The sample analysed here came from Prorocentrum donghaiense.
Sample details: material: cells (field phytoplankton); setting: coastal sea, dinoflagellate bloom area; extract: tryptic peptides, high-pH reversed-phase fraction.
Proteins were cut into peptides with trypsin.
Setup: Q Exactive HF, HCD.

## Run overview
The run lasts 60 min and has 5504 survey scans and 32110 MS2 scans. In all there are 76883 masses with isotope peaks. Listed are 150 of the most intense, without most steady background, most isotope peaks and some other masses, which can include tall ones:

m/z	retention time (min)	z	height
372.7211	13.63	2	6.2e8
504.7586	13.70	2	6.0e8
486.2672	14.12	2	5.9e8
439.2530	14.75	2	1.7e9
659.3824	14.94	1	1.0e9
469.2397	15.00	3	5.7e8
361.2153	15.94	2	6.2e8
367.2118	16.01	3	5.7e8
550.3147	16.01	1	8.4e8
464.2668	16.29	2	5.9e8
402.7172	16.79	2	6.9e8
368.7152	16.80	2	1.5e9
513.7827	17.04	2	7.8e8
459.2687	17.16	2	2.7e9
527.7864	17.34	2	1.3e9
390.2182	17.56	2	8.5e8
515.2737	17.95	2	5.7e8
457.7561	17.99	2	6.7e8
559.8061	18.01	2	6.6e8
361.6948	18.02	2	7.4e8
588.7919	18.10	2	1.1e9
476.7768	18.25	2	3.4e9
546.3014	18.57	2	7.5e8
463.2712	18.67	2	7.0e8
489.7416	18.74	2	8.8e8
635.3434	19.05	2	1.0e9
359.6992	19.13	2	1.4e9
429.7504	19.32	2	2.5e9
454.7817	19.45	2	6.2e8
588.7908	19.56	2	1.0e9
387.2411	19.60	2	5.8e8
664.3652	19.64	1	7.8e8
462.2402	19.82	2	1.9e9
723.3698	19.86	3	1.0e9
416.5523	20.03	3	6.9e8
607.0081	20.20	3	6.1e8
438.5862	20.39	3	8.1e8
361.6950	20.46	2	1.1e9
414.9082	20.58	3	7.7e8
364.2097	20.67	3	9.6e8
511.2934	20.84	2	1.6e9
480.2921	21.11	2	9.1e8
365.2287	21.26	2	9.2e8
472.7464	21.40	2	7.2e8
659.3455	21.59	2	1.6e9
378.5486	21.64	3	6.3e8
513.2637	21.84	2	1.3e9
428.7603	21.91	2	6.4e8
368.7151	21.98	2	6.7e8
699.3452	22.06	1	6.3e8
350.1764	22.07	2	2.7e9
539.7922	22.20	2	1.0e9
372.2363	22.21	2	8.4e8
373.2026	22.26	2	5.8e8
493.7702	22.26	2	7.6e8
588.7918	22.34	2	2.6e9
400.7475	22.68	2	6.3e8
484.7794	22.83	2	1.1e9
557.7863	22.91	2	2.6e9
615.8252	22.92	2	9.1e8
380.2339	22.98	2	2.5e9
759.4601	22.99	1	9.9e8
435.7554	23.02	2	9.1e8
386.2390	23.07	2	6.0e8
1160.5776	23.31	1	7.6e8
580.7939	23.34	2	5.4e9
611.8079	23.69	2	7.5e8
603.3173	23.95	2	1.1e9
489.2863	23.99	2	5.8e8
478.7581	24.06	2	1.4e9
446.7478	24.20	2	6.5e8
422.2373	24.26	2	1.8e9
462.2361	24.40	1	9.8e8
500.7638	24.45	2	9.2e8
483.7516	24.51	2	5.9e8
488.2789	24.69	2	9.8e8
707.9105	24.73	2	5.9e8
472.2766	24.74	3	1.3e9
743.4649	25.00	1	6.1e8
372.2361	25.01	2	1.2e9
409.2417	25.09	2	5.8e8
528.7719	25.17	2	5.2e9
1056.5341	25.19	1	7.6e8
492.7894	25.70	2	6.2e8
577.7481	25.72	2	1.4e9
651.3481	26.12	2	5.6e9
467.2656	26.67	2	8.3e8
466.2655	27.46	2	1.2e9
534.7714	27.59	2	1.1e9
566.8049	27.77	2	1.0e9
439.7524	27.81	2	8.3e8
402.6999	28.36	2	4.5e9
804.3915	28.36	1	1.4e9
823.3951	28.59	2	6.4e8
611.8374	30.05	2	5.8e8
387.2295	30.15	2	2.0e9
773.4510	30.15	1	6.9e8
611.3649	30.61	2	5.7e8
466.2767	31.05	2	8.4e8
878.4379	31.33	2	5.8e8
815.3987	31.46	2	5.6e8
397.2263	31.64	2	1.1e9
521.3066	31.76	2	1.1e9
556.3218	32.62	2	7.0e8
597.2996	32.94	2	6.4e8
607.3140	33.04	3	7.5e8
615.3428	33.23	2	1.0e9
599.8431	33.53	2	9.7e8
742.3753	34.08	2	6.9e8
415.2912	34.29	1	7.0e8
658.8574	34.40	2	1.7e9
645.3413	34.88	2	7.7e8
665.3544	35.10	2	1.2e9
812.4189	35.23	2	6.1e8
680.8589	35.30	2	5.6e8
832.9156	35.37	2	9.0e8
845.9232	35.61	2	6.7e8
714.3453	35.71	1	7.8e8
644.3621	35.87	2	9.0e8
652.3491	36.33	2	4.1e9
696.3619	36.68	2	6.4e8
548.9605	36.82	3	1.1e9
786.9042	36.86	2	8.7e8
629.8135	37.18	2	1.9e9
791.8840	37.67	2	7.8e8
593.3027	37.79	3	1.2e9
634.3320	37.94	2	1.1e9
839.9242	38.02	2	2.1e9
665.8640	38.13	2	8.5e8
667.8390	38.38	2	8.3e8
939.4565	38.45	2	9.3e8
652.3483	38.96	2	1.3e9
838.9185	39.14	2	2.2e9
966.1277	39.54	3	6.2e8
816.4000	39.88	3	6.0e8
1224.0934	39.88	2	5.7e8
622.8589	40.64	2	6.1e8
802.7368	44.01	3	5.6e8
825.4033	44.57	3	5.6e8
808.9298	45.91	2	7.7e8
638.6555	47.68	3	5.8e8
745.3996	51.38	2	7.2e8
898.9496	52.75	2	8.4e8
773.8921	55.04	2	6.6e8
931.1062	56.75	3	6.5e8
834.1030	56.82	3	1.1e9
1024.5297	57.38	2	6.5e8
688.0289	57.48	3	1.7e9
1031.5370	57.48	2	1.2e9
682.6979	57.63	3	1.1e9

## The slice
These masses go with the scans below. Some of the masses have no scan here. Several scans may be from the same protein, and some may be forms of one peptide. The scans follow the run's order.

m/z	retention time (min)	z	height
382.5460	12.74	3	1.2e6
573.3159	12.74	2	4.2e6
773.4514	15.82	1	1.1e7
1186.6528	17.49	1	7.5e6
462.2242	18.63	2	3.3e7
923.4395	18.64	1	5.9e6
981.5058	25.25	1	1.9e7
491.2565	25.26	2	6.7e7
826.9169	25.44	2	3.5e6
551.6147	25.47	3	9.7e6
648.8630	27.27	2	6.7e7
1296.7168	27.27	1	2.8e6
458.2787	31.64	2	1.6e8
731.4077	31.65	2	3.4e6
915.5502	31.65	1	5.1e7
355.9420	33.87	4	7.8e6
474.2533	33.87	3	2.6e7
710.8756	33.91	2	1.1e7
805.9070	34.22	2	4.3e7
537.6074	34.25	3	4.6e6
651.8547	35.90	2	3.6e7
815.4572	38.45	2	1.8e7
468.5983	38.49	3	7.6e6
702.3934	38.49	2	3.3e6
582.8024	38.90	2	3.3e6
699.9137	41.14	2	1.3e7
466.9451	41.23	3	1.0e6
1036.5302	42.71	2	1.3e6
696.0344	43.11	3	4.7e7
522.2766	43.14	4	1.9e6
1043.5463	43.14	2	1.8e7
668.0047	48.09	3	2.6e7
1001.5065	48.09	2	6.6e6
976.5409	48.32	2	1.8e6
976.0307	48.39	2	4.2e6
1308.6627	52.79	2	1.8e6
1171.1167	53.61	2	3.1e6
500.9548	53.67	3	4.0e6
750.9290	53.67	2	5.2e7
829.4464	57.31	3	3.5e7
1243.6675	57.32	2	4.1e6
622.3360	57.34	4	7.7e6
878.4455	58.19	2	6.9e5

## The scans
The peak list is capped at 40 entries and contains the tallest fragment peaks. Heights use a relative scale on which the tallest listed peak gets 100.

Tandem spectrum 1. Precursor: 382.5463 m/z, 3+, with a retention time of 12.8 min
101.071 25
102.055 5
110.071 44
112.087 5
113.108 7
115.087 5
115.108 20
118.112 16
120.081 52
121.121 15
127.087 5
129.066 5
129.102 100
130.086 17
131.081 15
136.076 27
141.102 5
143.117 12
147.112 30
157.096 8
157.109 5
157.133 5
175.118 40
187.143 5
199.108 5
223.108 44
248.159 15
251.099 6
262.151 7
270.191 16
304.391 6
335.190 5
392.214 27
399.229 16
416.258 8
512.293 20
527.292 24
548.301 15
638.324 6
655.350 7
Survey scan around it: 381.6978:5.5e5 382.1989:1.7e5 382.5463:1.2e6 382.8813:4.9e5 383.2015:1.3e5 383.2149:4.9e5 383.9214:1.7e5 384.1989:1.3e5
Fragment ions:
101.071: Q immonium
102.055: E immonium
112.087: R-NH3 immonium
127.087: b2-NH3++
129.102: y1-H2O
130.086: y1-NH3
147.112: y1
248.159: y2
270.191: b2
335.190: y3
392.214: y4
399.229: b3
527.292: b4
Interpretation: RLEQVGAGSTK (confidence 0.98)
Source protein: SPX domain-containing protein (PCOR1329_LOCUS53662, A0ABN9V3X8, Prorocentrum cordatum)

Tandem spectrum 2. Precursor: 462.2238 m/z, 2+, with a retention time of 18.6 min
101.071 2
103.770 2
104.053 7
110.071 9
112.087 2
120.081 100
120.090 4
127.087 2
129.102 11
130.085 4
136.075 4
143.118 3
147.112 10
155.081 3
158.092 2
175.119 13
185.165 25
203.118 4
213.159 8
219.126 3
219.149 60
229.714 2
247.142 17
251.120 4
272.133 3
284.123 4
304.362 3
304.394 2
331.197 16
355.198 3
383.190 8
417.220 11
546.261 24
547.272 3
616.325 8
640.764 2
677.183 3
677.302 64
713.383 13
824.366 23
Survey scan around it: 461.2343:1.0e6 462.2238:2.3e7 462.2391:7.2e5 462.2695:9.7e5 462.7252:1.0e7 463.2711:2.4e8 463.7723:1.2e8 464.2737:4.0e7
Fragment ions:
101.071: Q immonium
104.053: M immonium
112.087: R-NH3 immonium
120.081: F immonium
158.092: y1-NH3
175.119: y1
219.149: a2
247.142: b2
272.133: y2-NH3
417.220: y3
546.261: y4
677.302: y5
824.366: y6
Interpretation: VFMEQNR (confidence 0.85) or other (confidence 0.15)
Source protein: Clathrin heavy chain (PCOR1329_LOCUS22680, A0ABN9RQ16, Prorocentrum cordatum)

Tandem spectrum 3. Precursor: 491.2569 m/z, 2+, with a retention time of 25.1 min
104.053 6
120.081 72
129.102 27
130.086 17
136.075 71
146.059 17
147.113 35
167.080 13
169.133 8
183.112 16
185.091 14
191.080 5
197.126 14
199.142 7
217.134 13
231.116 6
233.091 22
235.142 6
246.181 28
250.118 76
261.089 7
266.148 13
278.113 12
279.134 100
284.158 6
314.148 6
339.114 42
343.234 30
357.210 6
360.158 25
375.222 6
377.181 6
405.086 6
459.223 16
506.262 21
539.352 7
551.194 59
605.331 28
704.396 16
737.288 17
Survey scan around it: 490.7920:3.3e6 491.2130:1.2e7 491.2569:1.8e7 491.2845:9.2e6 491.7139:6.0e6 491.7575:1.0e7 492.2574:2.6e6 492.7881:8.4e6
Fragment ions:
104.053: M immonium
129.102: y1-H2O
130.086: y1-NH3
136.075: Y immonium
147.113: y1
199.142: int VV
231.116: int VM
246.181: y2
250.118: a2
261.089: b2-NH3
278.113: b2
357.210: y3-H2O
360.158: b3-NH3
375.222: y3
377.181: b3
459.223: b4-NH3
506.262: y4
605.331: y5
704.396: y6
Interpretation: NYVVMEVK (confidence 0.99)
Source protein: B30.2/SPRY domain-containing protein (PCOR1329_LOCUS26954, A0ABN9S6C9, Prorocentrum cordatum)

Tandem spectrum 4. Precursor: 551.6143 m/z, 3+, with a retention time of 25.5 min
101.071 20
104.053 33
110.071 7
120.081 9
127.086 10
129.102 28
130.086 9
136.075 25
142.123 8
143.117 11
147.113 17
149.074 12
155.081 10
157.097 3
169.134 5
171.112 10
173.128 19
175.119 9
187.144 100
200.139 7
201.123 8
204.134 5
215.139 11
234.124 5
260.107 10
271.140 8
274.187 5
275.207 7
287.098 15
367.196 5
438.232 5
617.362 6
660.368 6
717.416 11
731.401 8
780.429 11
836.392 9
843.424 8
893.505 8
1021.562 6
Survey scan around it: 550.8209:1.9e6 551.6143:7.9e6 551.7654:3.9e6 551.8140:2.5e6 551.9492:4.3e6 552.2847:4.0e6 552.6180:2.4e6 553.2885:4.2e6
Fragment ions:
101.071: Q immonium
104.053: M immonium
129.102: y1-H2O
130.086: y1-NH3
136.075: Y immonium
147.113: y1
187.144: a2
215.139: b2
260.107: int MQ
275.207: y2
287.098: int DGN
617.362: y5
780.429: y6
893.505: y7
1021.562: y8
Interpretation: TIDGNMQLYNVEKK (confidence 0.99)
Source protein: Clathrin heavy chain (PCOR1329_LOCUS22680, A0ABN9RQ16, Prorocentrum cordatum)

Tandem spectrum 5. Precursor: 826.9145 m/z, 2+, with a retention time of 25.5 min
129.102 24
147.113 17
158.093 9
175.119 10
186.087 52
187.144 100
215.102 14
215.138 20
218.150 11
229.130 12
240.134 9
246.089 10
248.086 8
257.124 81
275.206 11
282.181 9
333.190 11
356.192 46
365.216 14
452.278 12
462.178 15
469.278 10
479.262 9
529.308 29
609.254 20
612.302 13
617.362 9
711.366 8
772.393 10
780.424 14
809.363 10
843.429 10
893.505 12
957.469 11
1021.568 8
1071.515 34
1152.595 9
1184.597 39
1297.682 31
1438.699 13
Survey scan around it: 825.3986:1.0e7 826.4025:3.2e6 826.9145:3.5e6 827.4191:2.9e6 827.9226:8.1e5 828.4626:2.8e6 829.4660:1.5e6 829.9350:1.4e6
Same neutral mass as scan 4, at another charge and at about the same time. Shared peaks include scan 4's b2, y1, y2, y5, y6, y7 and y8.
Fragment ions:
129.102: y1-H2O
147.113: y1
187.144: a2
215.138: b2
275.206: y2
617.362: y5
780.424: y6
893.505: y7
1021.568: y8
1152.595: y9
1438.699: y12
Interpretation: TIDGNMQLYNVEKK (confidence 0.90)
Source protein: Clathrin heavy chain (PCOR1329_LOCUS22680, A0ABN9RQ16, Prorocentrum cordatum)

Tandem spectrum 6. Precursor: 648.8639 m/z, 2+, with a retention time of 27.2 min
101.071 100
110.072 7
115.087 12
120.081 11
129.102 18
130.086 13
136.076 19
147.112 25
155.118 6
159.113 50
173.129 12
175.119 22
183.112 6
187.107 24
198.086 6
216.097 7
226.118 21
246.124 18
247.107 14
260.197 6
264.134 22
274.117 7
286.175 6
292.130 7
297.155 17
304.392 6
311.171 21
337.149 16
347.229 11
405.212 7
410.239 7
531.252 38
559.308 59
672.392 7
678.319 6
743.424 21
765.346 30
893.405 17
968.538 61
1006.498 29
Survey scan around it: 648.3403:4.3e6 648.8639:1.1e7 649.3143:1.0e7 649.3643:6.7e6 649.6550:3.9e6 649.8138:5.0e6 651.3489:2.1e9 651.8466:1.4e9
Fragment ions:
101.071: Q immonium
129.102: y1-H2O
130.086: y1-NH3
147.112: y1
173.129: a2
183.112: b2-H2O
260.197: y2
297.155: int PQA
311.171: b3-H2O
347.229: y3
410.239: int PQAL
559.308: y5
672.392: y6
743.424: y7
968.538: y9
Interpretation: ISQPQALPDSLK (confidence 0.99)
Source protein: B30.2/SPRY domain-containing protein (PCOR1329_LOCUS26954, A0ABN9S6C9, Prorocentrum cordatum)

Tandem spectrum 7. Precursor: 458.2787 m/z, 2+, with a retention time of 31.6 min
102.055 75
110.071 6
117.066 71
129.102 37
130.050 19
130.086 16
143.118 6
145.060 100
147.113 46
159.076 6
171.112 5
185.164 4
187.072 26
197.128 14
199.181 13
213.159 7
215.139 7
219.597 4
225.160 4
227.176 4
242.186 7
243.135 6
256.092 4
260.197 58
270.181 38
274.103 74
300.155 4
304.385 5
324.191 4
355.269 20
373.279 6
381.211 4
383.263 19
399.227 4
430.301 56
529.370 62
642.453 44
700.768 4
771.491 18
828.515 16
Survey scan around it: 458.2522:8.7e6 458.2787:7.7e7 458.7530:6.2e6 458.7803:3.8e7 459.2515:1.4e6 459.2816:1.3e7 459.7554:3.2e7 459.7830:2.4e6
Fragment ions:
102.055: E immonium
117.066: a2
129.102: y1-H2O
130.086: y1-NH3
143.118: int GI-CO
145.060: b2
147.113: y1
159.076: int GE-CO
171.112: int GI
185.164: int IV-CO
187.072: int GE
199.181: int IL-CO
213.159: int IV
215.139: int EI-CO
227.176: int IL
242.186: y2-H2O
243.135: int EI
256.092: b3-H2O
260.197: y2
270.181: int IVG
274.103: b3
300.155: int GEI
355.269: y3-H2O
373.279: y3
383.263: int IVGI
430.301: y4
529.370: y5
642.453: y6
771.491: y7
828.515: y8
Interpretation: SGEIVGILK (confidence 0.99)
Source protein: Uncharacterized protein (PCOR1329_LOCUS60932, A0ABN9VT98, Prorocentrum cordatum)

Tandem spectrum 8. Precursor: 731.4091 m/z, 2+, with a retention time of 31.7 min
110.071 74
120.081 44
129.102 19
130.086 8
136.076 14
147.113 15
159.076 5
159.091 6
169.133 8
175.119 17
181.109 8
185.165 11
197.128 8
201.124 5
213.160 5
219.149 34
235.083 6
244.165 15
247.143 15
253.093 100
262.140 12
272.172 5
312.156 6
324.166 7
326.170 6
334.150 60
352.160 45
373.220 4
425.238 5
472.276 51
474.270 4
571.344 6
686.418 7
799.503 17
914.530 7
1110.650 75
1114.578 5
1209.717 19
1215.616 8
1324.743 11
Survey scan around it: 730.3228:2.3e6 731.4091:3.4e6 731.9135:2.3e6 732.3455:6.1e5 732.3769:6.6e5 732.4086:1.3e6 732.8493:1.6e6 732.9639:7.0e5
Fragment ions:
110.071: H immonium
169.133: int VP-CO
175.119: y1
185.165: int IV-CO
197.128: int VP
201.124: int VT
213.160: int IV
235.083: b2-H2O
253.093: b2
312.156: int DVP
324.166: a3
334.150: b3-H2O
352.160: b3
373.220: y3
425.238: int PVDI
474.270: y4
686.418: y6
799.503: y7
914.530: y8
1110.650: y10
1209.717: y11
1324.743: y12
Interpretation: HDVPVDIIVTPTR (confidence 0.99)
Source protein: 5-formyltetrahydrofolate cyclo-ligase (PCOR1329_LOCUS20585, A0ABN9RGQ3, Prorocentrum cordatum)

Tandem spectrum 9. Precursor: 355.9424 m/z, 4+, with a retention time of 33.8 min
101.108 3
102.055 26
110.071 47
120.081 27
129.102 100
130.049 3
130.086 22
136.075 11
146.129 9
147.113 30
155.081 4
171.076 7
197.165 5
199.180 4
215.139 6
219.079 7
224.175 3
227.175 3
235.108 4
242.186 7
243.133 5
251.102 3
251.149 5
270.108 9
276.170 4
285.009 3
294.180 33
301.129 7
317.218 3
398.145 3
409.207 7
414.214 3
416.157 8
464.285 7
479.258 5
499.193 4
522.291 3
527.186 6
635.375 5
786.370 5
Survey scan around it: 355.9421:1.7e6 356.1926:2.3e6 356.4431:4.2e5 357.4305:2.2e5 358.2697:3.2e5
Fragment ions:
101.108: a1
102.055: E immonium
110.071: H immonium
120.081: F immonium
129.102: y1-H2O
130.086: y1-NH3
136.075: Y immonium
147.113: y1
199.180: int LL-CO
215.139: int IE-CO
224.175: b2-H2O
227.175: int LL
242.186: b2
243.133: int IE
251.149: int HL
276.170: y2-H2O
294.180: y2
301.129: int YH
409.207: y3
414.214: int YHL
416.157: int DYH
479.258: int HLLD
522.291: y4
635.375: y5
786.370: b6
Interpretation: KIEDYHLLDFK (confidence 0.99)
Source protein: glutamate decarboxylase (PCOR1329_LOCUS75445, A0ABN9XC93, Prorocentrum cordatum)

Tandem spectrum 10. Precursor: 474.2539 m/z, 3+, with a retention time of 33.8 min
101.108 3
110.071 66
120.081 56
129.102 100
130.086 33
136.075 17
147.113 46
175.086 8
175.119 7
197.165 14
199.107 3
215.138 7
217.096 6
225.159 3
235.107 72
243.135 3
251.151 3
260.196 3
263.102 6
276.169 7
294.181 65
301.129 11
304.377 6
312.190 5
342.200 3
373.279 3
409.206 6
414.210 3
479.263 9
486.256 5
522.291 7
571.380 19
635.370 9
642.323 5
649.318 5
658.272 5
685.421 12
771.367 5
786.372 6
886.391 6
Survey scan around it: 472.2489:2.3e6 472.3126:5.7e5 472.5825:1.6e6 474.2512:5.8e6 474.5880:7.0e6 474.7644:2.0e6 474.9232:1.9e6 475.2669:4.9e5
Same neutral mass as scan 9, in a different charge state and at about the same time. The peaks in common include scan 9's b6, y1, y2, y3, y4 and y5.
Fragment ions:
101.108: a1
110.071: H immonium
120.081: F immonium
129.102: y1-H2O
130.086: y1-NH3
136.075: Y immonium
147.113: y1
215.138: int IE-CO
225.159: b2-NH3
235.107: int DF-CO
243.135: int IE
251.151: int HL
263.102: int DF
276.169: y2-H2O
294.181: y2
301.129: int YH
342.200: int LLD
409.206: y3
414.210: int YHL
479.263: int HLLD
486.256: b4
522.291: y4
635.370: y5
649.318: b5
786.372: b6
Interpretation: KIEDYHLLDFK (confidence 0.99)
Source protein: glutamate decarboxylase (PCOR1329_LOCUS75445, A0ABN9XC93, Prorocentrum cordatum)

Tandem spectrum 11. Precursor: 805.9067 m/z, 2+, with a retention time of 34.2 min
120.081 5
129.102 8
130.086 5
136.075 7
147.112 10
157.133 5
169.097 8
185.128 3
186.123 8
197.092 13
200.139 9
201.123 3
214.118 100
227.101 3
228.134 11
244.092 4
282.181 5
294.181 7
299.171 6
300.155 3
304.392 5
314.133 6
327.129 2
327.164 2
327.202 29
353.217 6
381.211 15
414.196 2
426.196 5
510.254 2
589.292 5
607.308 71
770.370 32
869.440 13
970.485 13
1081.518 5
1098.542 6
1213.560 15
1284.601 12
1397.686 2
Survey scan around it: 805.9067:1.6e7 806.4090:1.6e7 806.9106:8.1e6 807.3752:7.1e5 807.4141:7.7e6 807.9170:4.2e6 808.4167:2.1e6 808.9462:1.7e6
Fragment ions:
120.081: F immonium
129.102: y1-H2O
130.086: y1-NH3
136.075: Y immonium
147.112: y1
157.133: int LA-CO
185.128: int LA
186.123: a2
197.092: b2-NH3
200.139: int NL-CO
201.123: int TV
214.118: b2
227.101: int PE
228.134: int NL
244.092: int DQ
294.181: y2
299.171: int NLA
300.155: int LAD
314.133: int PES
327.202: b3
381.211: y3
414.196: int NLAD
510.254: y4
589.292: y5-H2O
607.308: y5
770.370: y6
869.440: y7
970.485: y8
1081.518: y9-NH3
1098.542: y9
1213.560: y10
1284.601: y11
1397.686: y12
Interpretation: VNLADQTVYPESFK (confidence 0.99)
Source protein: glutamate decarboxylase (PCOR1329_LOCUS75445, A0ABN9XC93, Prorocentrum cordatum)

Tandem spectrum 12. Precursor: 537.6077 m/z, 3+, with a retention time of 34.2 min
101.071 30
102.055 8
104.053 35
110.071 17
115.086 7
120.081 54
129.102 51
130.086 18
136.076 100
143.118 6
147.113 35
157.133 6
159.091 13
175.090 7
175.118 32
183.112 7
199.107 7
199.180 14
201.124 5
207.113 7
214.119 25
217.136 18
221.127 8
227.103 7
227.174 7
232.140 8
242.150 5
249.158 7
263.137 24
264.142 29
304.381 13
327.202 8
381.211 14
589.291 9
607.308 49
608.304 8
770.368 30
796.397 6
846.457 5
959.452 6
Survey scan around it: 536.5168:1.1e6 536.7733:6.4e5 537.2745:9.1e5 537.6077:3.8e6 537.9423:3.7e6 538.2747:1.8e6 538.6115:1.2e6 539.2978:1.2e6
Same neutral mass as scan 11, in a different charge state and at about the same time. Recurring here: that scan's b2, b3, y1, y3, y5 and y6.
Fragment ions:
101.071: Q immonium
102.055: E immonium
120.081: F immonium
129.102: y1-H2O
130.086: y1-NH3
136.076: Y immonium
147.113: y1
183.112: int TV-H2O
199.107: int PE-CO
201.124: int TV
214.119: b2
227.103: int PE
263.137: int VY
327.202: b3
381.211: y3
589.291: y5-H2O
607.308: y5
770.368: y6
Interpretation: VNLADQTVYPESFK (confidence 0.90)
Source protein: glutamate decarboxylase (PCOR1329_LOCUS75445, A0ABN9XC93, Prorocentrum cordatum)

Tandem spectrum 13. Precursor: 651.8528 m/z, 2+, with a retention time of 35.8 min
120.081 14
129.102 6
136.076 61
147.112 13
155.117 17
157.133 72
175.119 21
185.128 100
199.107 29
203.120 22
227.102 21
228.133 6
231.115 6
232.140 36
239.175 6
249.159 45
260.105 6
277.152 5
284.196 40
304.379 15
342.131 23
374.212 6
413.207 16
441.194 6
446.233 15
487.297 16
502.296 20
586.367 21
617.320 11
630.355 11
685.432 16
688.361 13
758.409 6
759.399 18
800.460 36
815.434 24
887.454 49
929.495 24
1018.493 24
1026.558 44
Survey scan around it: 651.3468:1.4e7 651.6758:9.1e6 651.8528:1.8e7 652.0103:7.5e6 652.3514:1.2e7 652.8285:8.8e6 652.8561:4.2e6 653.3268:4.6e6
Fragment ions:
136.076: Y immonium
175.119: y1
249.159: a2
277.152: b2
342.131: int PED
374.212: b3
441.194: int PEDV
487.297: y4
586.367: y5
685.432: y6
800.460: y7
929.495: b8
1026.558: y9
Interpretation: YLPEDVVLQAR (confidence 0.99)
Source protein: Uncharacterized protein (PCOR1329_LOCUS49421, A0ABN9UKS6, Prorocentrum cordatum)

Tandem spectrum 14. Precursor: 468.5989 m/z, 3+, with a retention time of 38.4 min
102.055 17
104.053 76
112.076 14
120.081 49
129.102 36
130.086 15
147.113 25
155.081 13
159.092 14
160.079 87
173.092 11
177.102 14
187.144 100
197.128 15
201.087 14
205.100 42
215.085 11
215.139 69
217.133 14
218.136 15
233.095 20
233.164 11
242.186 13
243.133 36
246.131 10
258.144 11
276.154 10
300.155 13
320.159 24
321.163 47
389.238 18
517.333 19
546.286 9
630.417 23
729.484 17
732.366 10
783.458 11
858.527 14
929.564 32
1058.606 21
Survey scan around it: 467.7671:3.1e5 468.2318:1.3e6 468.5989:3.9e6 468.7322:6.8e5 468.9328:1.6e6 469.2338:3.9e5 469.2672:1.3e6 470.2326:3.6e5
Fragment ions:
102.055: E immonium
104.053: M immonium
129.102: y1-H2O
130.086: y1-NH3
147.113: y1
205.100: a2
215.085: b2-H2O
233.095: b2
258.144: y2-H2O
276.154: y2
300.155: int AEV
389.238: y3
517.333: y4
630.417: y5
729.484: y6
858.527: y7
929.564: y8
1058.606: y9
Interpretation: MTLEAEVLKLEK (confidence 0.99)
Source protein: serine--tRNA ligase (PCOR1329_LOCUS30358, A0ABN9SKM7, Prorocentrum cordatum)

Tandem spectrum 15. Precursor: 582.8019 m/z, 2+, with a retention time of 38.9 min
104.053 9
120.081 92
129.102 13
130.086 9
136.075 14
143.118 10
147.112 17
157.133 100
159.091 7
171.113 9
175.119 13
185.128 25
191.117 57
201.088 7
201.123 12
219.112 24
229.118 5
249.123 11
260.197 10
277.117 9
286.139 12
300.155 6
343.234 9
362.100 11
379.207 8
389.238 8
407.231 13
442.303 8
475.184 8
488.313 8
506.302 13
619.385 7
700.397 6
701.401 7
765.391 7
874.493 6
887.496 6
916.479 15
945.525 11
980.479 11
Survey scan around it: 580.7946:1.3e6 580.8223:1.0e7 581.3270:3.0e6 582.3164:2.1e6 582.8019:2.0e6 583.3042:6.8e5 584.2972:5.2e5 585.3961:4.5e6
Fragment ions:
104.053: M immonium
129.102: y1-H2O
130.086: y1-NH3
147.112: y1
157.133: a2
185.128: b2
260.197: y2
300.155: b3
343.234: y3-CH4SO
362.100: int DDM
407.231: y3
442.303: y4-CH4SO
475.184: int IDDM
506.302: y4
619.385: y5
916.479: y8-CH4SO
980.479: y8
Interpretation: AIDDMIVM(ox)LK (confidence 0.99)
Source protein: Uncharacterized protein (PCOR1329_LOCUS60932, A0ABN9VT98, Prorocentrum cordatum)

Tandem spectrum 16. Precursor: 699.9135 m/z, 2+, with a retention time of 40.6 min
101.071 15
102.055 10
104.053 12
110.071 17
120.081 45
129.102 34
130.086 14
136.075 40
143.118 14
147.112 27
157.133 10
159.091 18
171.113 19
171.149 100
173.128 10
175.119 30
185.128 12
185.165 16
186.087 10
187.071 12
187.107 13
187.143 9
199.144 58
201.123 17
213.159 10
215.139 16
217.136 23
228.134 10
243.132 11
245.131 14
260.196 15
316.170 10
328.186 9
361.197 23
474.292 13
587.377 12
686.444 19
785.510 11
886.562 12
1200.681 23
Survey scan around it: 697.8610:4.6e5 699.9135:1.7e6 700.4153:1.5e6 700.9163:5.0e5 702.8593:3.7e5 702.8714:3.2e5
Fragment ions:
101.071: Q immonium
129.102: y1-H2O
130.086: y1-NH3
147.112: y1
171.149: a2
199.144: b2
260.196: y2
328.186: int VID
474.292: y4
587.377: y5
686.444: y6
785.510: y7
886.562: y8
1200.681: y11
Interpretation: VVADQTVVIDVLK (confidence 0.99)
Source protein: Uncharacterized protein (PCOR1329_LOCUS60932, A0ABN9VT98, Prorocentrum cordatum)

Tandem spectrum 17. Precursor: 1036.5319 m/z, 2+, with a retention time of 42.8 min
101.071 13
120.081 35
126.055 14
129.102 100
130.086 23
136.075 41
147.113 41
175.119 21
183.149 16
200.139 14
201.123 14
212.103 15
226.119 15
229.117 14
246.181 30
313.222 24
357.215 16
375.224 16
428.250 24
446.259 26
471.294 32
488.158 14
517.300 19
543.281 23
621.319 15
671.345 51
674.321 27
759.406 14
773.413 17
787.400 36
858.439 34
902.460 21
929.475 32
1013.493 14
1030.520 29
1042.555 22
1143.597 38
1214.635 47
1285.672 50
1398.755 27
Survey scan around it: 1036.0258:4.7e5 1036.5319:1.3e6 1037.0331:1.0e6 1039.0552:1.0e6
Fragment ions:
101.071: Q immonium
129.102: y1-H2O
130.086: y1-NH3
147.113: y1
200.139: b2
201.123: int ID-CO
229.117: int ID
246.181: y2
313.222: b3
357.215: y3-H2O
375.224: y3
428.250: b4
446.259: y4
517.300: y5
543.281: b5
674.321: b6
759.406: a7
773.413: y7
787.400: b7
858.439: b8
902.460: y8
929.475: b9
1013.493: y9-NH3
1030.520: y9
1042.555: b10
1143.597: y10
1214.635: y11
1285.672: y12
1398.755: y13
Interpretation: KAIDDMLAALQEQQAAEVK (confidence 0.90)
Source protein: Uncharacterized protein (PCOR1329_LOCUS1608, A0ABN9PD86, Prorocentrum cordatum)

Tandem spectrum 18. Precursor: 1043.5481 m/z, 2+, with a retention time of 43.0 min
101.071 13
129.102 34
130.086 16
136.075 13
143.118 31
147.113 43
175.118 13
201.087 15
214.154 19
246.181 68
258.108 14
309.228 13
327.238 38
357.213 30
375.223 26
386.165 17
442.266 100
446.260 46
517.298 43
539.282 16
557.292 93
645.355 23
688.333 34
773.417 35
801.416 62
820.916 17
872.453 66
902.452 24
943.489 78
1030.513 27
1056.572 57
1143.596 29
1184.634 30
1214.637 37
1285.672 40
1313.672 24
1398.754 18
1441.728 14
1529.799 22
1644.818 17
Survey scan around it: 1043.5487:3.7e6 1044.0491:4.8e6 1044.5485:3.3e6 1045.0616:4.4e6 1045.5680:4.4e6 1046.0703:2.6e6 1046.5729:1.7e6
Relative to scan 17, this peptide measures about 14.03 Da heavier. The peaks in common include scan 17's y5, y7, y8, y9, y10, y11, y12 and y13. Moved by the same mass: scan 17's b7 to 801.416, b8 to 872.453, b9 to 943.489, b10 to 1056.572.
Fragment ions:
101.071: Q immonium
129.102: y1-H2O
130.086: y1-NH3
147.113: y1
201.087: int AE
214.154: b2
246.181: y2
258.108: int QE
309.228: b3-H2O
327.238: b3
357.213: y3-H2O
375.223: y3
386.165: int QEQ
442.266: b4
446.260: y4
517.298: y5
539.282: b5-H2O
557.292: b5
645.355: y6
688.333: b6
773.417: y7
801.416: b7
820.916: b15++
872.453: b8
902.452: y8
943.489: b9
1030.513: y9
1056.572: b10
1143.596: y10
1184.634: b11
1214.637: y11
1285.672: y12
1313.672: b12
1398.754: y13
1441.728: b13
1529.799: y14
1644.818: y15
Interpretation: K(me)AIDDMLAALQEQQAAEVK (confidence 0.90)
Source protein: Uncharacterized protein (PCOR1329_LOCUS1608, A0ABN9PD86, Prorocentrum cordatum)

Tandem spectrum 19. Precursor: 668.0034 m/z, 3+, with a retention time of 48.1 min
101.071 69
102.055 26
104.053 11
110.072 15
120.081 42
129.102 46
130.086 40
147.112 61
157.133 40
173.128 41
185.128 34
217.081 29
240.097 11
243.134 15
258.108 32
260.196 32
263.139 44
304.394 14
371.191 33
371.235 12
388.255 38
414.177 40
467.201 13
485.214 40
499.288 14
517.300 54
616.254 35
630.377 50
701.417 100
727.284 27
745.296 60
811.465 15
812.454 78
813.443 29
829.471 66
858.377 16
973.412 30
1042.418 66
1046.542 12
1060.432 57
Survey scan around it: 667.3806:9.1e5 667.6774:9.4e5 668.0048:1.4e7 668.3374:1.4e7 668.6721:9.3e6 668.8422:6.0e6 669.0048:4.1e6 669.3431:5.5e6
Fragment ions: none made
Interpretation: no peptide assigned

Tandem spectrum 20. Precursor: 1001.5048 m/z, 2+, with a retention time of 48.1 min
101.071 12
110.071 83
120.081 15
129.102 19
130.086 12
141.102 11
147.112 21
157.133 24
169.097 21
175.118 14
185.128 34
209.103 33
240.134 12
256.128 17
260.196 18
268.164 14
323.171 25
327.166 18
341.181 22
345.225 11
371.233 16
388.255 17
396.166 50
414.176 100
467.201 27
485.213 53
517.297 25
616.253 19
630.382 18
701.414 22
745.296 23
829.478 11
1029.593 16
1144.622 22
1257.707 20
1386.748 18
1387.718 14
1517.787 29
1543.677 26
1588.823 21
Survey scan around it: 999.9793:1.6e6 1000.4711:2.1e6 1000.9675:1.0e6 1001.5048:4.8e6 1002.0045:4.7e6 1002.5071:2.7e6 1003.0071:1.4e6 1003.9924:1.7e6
Fragment ions: none made
Interpretation: unassigned

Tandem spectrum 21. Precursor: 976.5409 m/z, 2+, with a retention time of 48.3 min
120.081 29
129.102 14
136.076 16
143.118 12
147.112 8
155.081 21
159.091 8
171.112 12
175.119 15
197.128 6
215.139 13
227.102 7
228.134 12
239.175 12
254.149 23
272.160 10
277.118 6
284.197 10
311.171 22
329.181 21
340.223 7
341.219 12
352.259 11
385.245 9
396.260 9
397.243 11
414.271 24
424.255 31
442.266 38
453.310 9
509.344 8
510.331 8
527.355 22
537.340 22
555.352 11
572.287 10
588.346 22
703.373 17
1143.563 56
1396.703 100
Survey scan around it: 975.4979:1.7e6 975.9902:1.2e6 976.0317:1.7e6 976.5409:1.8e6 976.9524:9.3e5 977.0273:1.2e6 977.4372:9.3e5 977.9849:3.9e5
Fragment ions:
143.118: a2
155.081: int PG
171.112: b2
175.119: y1
197.128: int VP
215.139: int LT
227.102: int PE
228.134: int NI
254.149: int PGV
272.160: int LTG
284.197: b3
385.245: b4
414.271: a5
424.255: b5-H2O
442.266: b5
527.355: a6
537.340: b6-H2O
555.352: b6
572.287: y10++
588.346: y5
703.373: y6
1143.563: y10
1396.703: y13
Interpretation: GILTGIPGVPEVDDVNISR as its M+1 isotope (confidence 0.90)
Source protein: phosphoribosylaminoimidazolesuccinocarboxamide synthase (PCOR1329_LOCUS62623, A0ABN9W398, Prorocentrum cordatum)

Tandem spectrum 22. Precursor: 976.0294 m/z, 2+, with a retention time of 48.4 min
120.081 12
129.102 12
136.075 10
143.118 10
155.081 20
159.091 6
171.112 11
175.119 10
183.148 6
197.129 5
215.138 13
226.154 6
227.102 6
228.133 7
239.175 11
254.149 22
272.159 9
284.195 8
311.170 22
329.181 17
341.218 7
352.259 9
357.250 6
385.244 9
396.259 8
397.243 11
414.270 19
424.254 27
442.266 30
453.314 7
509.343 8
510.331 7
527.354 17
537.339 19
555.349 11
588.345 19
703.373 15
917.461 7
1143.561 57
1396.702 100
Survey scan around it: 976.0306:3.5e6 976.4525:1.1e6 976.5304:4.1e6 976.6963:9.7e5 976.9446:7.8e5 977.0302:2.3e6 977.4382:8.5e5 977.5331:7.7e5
Fragment ions:
143.118: a2
155.081: int PG
171.112: b2
175.119: y1
197.129: int VP
215.138: int LT
227.102: int PE
228.133: int NI
254.149: int PGV
272.159: int LTG
284.195: b3
357.250: a4
385.244: b4
414.270: a5
424.254: b5-H2O
442.266: b5
527.354: a6
537.339: b6-H2O
555.349: b6
588.345: y5
703.373: y6
917.461: y8
1143.561: y10
1396.702: y13
Interpretation: GILTGIPGVPEVDDVNISR (confidence 0.99)
Source protein: phosphoribosylaminoimidazolesuccinocarboxamide synthase (PCOR1329_LOCUS62623, A0ABN9W398, Prorocentrum cordatum)

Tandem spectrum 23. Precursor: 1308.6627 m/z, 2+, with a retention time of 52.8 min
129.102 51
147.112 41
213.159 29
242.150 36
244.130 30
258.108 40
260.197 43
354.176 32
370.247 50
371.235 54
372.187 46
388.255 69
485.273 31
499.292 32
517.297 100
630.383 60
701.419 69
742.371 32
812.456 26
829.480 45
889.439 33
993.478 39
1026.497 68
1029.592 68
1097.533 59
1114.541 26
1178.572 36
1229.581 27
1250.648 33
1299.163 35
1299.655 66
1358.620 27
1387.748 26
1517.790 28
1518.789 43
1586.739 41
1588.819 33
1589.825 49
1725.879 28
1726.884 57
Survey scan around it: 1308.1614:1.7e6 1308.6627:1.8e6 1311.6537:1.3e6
Fragment ions:
129.102: y1-H2O
147.112: y1
242.150: int QL
244.130: b2
258.108: int EQ
260.197: y2
354.176: b3-H2O
370.247: y3-H2O
372.187: b3
388.255: y3
485.273: b4
499.292: y4-H2O
517.297: y4
630.383: y5
701.419: y6
812.456: y7-NH3
829.480: y7
993.478: y17-H2O++
1029.592: y9
1299.655: precursor-H2O++
Interpretation: DKQLKDFHAM(ox)ELDSIQALEQLK (confidence 0.70) or DKQLKDFH(ox)AMELDSIQALEQLK (confidence 0.20)
The doubt is over which residue is modified.
Source protein: Uncharacterized protein (PCOR1329_LOCUS60932, A0ABN9VT98, Prorocentrum cordatum)

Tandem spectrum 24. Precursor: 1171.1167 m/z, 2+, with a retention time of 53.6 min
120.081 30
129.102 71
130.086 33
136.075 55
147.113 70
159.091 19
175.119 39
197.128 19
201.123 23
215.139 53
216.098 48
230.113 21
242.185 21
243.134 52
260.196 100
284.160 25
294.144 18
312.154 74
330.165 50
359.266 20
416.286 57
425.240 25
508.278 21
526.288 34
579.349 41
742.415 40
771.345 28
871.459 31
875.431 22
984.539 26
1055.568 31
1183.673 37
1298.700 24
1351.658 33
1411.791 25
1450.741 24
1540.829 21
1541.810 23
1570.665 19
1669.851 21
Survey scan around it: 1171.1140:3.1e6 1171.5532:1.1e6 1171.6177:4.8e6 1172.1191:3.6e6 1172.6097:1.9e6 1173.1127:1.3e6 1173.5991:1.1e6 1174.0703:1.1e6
Fragment ions:
129.102: y1-H2O
130.086: y1-NH3
136.075: Y immonium
147.113: y1
201.123: int LS
215.139: a2
230.113: int TQ
242.185: y2-H2O
243.134: b2
260.196: y2
312.154: b3-H2O
330.165: b3
359.266: y3
416.286: y4
425.240: b4-H2O
526.288: b5-H2O
579.349: y5
742.415: y6
871.459: y7
984.539: y8
1055.568: y9
1183.673: y10
1298.700: y11
1411.791: y12
1540.829: y13
1669.851: y14
Interpretation: ELSLTQEELDKALEYYGVLK (confidence 0.99)
Source protein: Uncharacterized protein (PCOR1329_LOCUS62020, A0ABN9W002, Prorocentrum cordatum)

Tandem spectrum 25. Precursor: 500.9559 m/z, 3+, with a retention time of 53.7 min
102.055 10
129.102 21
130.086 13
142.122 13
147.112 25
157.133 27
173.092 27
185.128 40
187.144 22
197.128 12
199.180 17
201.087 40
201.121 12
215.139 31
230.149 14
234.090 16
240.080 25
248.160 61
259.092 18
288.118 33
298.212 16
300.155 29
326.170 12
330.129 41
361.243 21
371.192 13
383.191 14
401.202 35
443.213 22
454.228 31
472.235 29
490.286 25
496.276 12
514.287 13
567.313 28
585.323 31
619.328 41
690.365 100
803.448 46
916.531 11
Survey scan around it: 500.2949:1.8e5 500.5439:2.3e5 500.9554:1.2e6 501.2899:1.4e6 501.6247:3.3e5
Fragment ions:
102.055: E immonium
129.102: y1-H2O
130.086: y1-NH3
147.112: y1
157.133: int IA-CO
173.092: int TA
185.128: int IA
187.144: a2
197.128: b2-H2O
201.087: int AE
215.139: b2
230.149: y2-H2O
248.160: y2
259.092: int EE
288.118: int TAD
298.212: int IAL
300.155: int ADI
330.129: int AEE
361.243: y3
371.192: int ADIA
383.191: b4-H2O
401.202: b4
443.213: int LAEE
490.286: y4
496.276: b5-H2O
514.287: b5
567.313: b6-H2O
585.323: b6
619.328: y5
690.365: y6
803.448: y7
916.531: y8
Interpretation: LTADIALLAEEITK (confidence 0.99)
Source protein: Uncharacterized protein (PCOR1329_LOCUS62020, A0ABN9W002, Prorocentrum cordatum)

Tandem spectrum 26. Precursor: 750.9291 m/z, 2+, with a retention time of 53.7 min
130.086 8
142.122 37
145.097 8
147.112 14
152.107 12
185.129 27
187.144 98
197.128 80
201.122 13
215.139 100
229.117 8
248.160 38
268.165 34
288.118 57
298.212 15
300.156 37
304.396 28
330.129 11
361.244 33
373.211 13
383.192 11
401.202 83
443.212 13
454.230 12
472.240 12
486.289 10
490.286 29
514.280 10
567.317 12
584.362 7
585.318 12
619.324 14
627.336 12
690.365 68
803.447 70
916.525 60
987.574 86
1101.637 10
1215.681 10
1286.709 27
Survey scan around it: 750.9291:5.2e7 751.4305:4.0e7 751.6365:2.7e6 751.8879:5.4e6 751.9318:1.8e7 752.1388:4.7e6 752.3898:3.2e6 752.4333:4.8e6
The same neutral mass as scan 25, at another charge and at about the same time. The peaks in common include that scan's y1, y2, y3, y4, y5, y6, y7 and y8.
Fragment ions:
130.086: y1-NH3
147.112: y1
185.129: int IA
187.144: a2
197.128: b2-H2O
201.122: int DI-CO
215.139: b2
229.117: int DI
248.160: y2
268.165: b3-H2O
288.118: int TAD
298.212: int IAL
300.156: int ADI
330.129: int AEE
361.244: y3
383.192: b4-H2O
401.202: b4
443.212: int LAEE
486.289: a5
490.286: y4
514.280: b5
567.317: b6-H2O
585.318: b6
619.324: y5
690.365: y6
803.447: y7
916.525: y8
987.574: y9
1215.681: y11
1286.709: y12
Interpretation: LTADIALLAEEITK (confidence 0.99)
Source protein: Uncharacterized protein (PCOR1329_LOCUS62020, A0ABN9W002, Prorocentrum cordatum)

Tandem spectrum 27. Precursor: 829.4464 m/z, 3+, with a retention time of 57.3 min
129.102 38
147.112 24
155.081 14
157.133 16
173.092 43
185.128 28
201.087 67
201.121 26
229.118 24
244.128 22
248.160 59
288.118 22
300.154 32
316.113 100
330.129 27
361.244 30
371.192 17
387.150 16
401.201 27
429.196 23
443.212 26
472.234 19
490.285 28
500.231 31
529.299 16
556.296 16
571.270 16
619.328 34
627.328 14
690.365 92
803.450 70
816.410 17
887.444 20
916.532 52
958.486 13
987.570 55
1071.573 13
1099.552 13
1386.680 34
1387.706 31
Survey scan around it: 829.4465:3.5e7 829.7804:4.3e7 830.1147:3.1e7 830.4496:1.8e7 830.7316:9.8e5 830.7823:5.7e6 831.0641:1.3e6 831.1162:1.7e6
Against scan 25, this peptide measures about 985.47 Da heavier. The peaks in common include that scan's y1, y2, y3, y4, y5, y6, y7 and y8. Moved by the same mass: scan 25's b4 to 1386.680 (b14 here).
Fragment ions:
129.102: y1-H2O
147.112: y1
157.133: int LA-CO
173.092: a2
185.128: int LA
201.087: b2
201.121: int DL-CO
229.118: int DL
244.128: int DK
248.160: y2
288.118: a3
300.154: int DLA
316.113: b3
330.129: int AEE
361.244: y3
371.192: int DLAA
401.201: a4
429.196: b4
443.212: int LAEE
490.285: y4
500.231: b5
571.270: b6
619.328: y5
690.365: y6
803.450: y7
916.532: y8
987.570: y9
1099.552: b11
1386.680: b14
Interpretation: AEDLAATADKLTADIALLAEEITK (confidence 0.99)
Source protein: Uncharacterized protein (PCOR1329_LOCUS62020, A0ABN9W002, Prorocentrum cordatum)

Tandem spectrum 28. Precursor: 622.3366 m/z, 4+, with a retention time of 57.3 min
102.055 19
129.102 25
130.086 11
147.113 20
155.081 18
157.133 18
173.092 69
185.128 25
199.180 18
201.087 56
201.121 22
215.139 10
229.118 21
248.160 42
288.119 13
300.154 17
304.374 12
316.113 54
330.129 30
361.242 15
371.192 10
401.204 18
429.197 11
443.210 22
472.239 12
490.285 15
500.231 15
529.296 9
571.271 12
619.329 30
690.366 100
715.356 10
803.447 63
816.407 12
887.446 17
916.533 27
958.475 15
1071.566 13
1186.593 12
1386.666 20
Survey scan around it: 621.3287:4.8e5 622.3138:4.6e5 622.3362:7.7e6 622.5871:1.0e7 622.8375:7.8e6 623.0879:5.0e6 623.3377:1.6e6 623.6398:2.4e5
The same neutral mass as scan 27, in a different charge state and at about the same time. Shared peaks include that scan's y1, y2, y3, y4, y5, y6, y7 and y8.
Fragment ions:
102.055: E immonium
129.102: y1-H2O
130.086: y1-NH3
147.113: y1
157.133: int LA-CO
173.092: a2
185.128: int LA
201.087: b2
201.121: int DL-CO
215.139: int LT
229.118: int DL
248.160: y2
288.119: a3
300.154: int DLA
316.113: b3
330.129: int AEE
361.242: y3
371.192: int DLAA
401.204: a4
429.197: b4
443.210: int LAEE
472.239: a5
490.285: y4
500.231: b5
571.271: b6
619.329: y5
690.366: y6
803.447: y7
916.533: y8
1386.666: b14
Interpretation: AEDLAATADKLTADIALLAEEITK (confidence 0.99)
Source protein: Uncharacterized protein (PCOR1329_LOCUS62020, A0ABN9W002, Prorocentrum cordatum)

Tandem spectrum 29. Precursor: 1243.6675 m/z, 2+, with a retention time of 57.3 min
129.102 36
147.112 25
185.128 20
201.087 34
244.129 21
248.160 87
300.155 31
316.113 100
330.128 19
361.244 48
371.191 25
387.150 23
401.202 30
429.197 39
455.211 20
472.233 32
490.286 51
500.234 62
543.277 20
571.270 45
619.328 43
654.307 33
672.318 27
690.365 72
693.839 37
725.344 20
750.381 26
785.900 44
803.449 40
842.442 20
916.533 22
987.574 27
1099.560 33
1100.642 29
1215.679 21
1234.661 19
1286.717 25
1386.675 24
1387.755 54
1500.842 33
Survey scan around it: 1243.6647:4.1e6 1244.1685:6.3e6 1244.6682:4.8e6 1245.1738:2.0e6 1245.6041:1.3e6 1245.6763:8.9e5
Same neutral mass as scan 27, at another charge and at about the same time. The peaks in common include scan 27's y2, y3, y4, y5, y6, y7, y8 and y9.
Fragment ions:
129.102: y1-H2O
147.112: y1
185.128: int LA
201.087: b2
244.129: int DK
248.160: y2
300.155: int DLA
316.113: b3
330.128: int AEE
361.244: y3
371.191: int DLAA
401.202: a4
429.197: b4
490.286: y4
500.234: b5
543.277: a6
571.270: b6
619.328: y5
654.307: b7-H2O
672.318: b7
690.365: y6
693.839: b14++
725.344: b8-H2O
750.381: b15++
785.900: b16++
803.449: y7
842.442: b17++
916.533: y8
987.574: y9
1099.560: b11
1215.679: y11
1234.661: precursor-H2O++
1286.717: y12
1386.675: b14
1387.755: y13
1500.842: y14
Interpretation: AEDLAATADKLTADIALLAEEITK (confidence 0.99)
Source protein: Uncharacterized protein (PCOR1329_LOCUS62020, A0ABN9W002, Prorocentrum cordatum)

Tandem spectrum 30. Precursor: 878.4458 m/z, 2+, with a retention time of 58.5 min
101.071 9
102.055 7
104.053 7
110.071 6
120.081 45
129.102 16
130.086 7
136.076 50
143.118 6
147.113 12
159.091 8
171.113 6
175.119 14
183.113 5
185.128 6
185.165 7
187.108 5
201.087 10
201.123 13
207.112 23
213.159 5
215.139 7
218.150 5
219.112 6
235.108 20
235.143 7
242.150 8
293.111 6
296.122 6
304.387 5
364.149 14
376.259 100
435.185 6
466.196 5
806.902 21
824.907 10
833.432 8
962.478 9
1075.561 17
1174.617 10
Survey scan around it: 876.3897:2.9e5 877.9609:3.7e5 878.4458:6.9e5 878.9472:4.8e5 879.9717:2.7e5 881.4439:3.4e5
Fragment ions:
102.055: E immonium
120.081: F immonium
129.102: y1-H2O
130.086: y1-NH3
136.076: Y immonium
147.113: y1
185.165: int VI-CO
201.087: int EA
201.123: y2-NH3
207.112: a2
213.159: int VI
218.150: y2
219.112: int AF
235.108: b2
293.111: int YE
364.149: b3
435.185: b4
833.432: y8
962.478: y9
1075.561: y10
1174.617: y11
Interpretation: AYEAFVIETNASIEAK (confidence 0.99)
Source protein: Uncharacterized protein (PCOR1329_LOCUS1608, A0ABN9PD86, Prorocentrum cordatum)

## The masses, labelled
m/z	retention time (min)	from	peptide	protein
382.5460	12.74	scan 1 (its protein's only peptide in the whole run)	RLEQVGAGSTK	SPX domain-containing protein (A0ABN9V3X8) (rests on one peptide)
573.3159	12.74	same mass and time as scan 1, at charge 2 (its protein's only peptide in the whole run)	RLEQVGAGSTK	SPX domain-containing protein (A0ABN9V3X8) (rests on one peptide)
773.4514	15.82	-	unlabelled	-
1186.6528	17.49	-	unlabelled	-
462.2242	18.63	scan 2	VFMEQNR	Clathrin heavy chain (A0ABN9RQ16)
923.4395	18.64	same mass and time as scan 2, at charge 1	VFMEQNR	Clathrin heavy chain (A0ABN9RQ16)
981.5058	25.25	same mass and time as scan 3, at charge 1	NYVVMEVK	B30.2/SPRY domain-containing protein (A0ABN9S6C9)
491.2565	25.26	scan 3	NYVVMEVK	B30.2/SPRY domain-containing protein (A0ABN9S6C9)
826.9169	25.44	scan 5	TIDGNMQLYNVEKK	Clathrin heavy chain (A0ABN9RQ16)
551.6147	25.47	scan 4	TIDGNMQLYNVEKK	Clathrin heavy chain (A0ABN9RQ16)
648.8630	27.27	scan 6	ISQPQALPDSLK	B30.2/SPRY domain-containing protein (A0ABN9S6C9)
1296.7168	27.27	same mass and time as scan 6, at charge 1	ISQPQALPDSLK	B30.2/SPRY domain-containing protein (A0ABN9S6C9)
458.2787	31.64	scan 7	SGEIVGILK	Uncharacterized protein (A0ABN9VT98)
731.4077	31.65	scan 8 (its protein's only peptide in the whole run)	HDVPVDIIVTPTR	5-formyltetrahydrofolate cyclo-ligase (A0ABN9RGQ3) (rests on one peptide)
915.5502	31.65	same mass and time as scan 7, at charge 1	SGEIVGILK	Uncharacterized protein (A0ABN9VT98)
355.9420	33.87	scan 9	KIEDYHLLDFK	glutamate decarboxylase (A0ABN9XC93)
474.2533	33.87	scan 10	KIEDYHLLDFK	glutamate decarboxylase (A0ABN9XC93)
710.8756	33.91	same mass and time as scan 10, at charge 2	KIEDYHLLDFK	glutamate decarboxylase (A0ABN9XC93)
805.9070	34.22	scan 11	VNLADQTVYPESFK	glutamate decarboxylase (A0ABN9XC93)
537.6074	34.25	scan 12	VNLADQTVYPESFK	glutamate decarboxylase (A0ABN9XC93)
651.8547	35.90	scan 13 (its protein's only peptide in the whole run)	YLPEDVVLQAR	Uncharacterized protein (A0ABN9UKS6) (rests on one peptide)
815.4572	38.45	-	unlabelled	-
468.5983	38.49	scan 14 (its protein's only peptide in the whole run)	MTLEAEVLKLEK	serine--tRNA ligase (A0ABN9SKM7) (rests on one peptide)
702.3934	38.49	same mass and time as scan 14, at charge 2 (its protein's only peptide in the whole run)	MTLEAEVLKLEK	serine--tRNA ligase (A0ABN9SKM7) (rests on one peptide)
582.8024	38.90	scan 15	AIDDMIVM(ox)LK	Uncharacterized protein (A0ABN9VT98)
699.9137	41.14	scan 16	VVADQTVVIDVLK	Uncharacterized protein (A0ABN9VT98)
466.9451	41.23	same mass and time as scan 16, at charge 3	VVADQTVVIDVLK	Uncharacterized protein (A0ABN9VT98)
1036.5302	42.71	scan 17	KAIDDMLAALQEQQAAEVK	Uncharacterized protein (A0ABN9PD86)
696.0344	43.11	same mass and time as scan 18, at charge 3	K(me)AIDDMLAALQEQQAAEVK	Uncharacterized protein (A0ABN9PD86)
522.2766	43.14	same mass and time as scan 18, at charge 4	K(me)AIDDMLAALQEQQAAEVK	Uncharacterized protein (A0ABN9PD86)
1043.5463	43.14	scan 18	K(me)AIDDMLAALQEQQAAEVK	Uncharacterized protein (A0ABN9PD86)
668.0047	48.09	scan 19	unlabelled	-
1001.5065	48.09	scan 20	unlabelled	-
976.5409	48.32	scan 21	GILTGIPGVPEVDDVNISR as its M+1 isotope	phosphoribosylaminoimidazolesuccinocarboxamide synthase (A0ABN9W398)
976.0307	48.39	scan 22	GILTGIPGVPEVDDVNISR	phosphoribosylaminoimidazolesuccinocarboxamide synthase (A0ABN9W398)
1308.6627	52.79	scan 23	DKQLKDFHAM(ox)ELDSIQALEQLK (site uncertain)	Uncharacterized protein (A0ABN9VT98)
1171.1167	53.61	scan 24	ELSLTQEELDKALEYYGVLK	Uncharacterized protein (A0ABN9W002)
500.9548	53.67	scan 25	LTADIALLAEEITK	Uncharacterized protein (A0ABN9W002)
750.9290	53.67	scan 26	LTADIALLAEEITK	Uncharacterized protein (A0ABN9W002)
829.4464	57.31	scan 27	AEDLAATADKLTADIALLAEEITK	Uncharacterized protein (A0ABN9W002)
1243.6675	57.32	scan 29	AEDLAATADKLTADIALLAEEITK	Uncharacterized protein (A0ABN9W002)
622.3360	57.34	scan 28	AEDLAATADKLTADIALLAEEITK	Uncharacterized protein (A0ABN9W002)
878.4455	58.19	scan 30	AYEAFVIETNASIEAK	Uncharacterized protein (A0ABN9PD86)

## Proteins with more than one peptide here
- Scans 2, 4 and 5: 2 peptides of Clathrin heavy chain (PCOR1329_LOCUS22680, A0ABN9RQ16, Prorocentrum cordatum). These scans cover residues 187-200 and 571-577 of its 985 residues.
- Scans 3 and 6: 2 peptides of B30.2/SPRY domain-containing protein (PCOR1329_LOCUS26954, A0ABN9S6C9, Prorocentrum cordatum). These scans cover residues 196-207 and 347-354 of its 836 residues.
- Scans 7, 15, 16 and 23: 4 peptides of Uncharacterized protein (PCOR1329_LOCUS60932, A0ABN9VT98, Prorocentrum cordatum). These scans cover residues 148-169, 294-302, 484-493 and 576-588 of its 760 residues.
- Scans 9, 10, 11 and 12: 2 peptides of glutamate decarboxylase (PCOR1329_LOCUS75445, A0ABN9XC93, Prorocentrum cordatum). These scans cover residues 40-50 and 77-90 of its 500 residues.
- Scans 17, 18 and 30: 2 peptides of Uncharacterized protein (PCOR1329_LOCUS1608, A0ABN9PD86, Prorocentrum cordatum). These scans cover residues 102-120 and 279-294 of its 1106 residues.
- Scans 24, 25, 26, 27, 28 and 29: 3 peptides of Uncharacterized protein (PCOR1329_LOCUS62020, A0ABN9W002, Prorocentrum cordatum). These scans cover residues 32-55 and 195-214 of its 251 residues.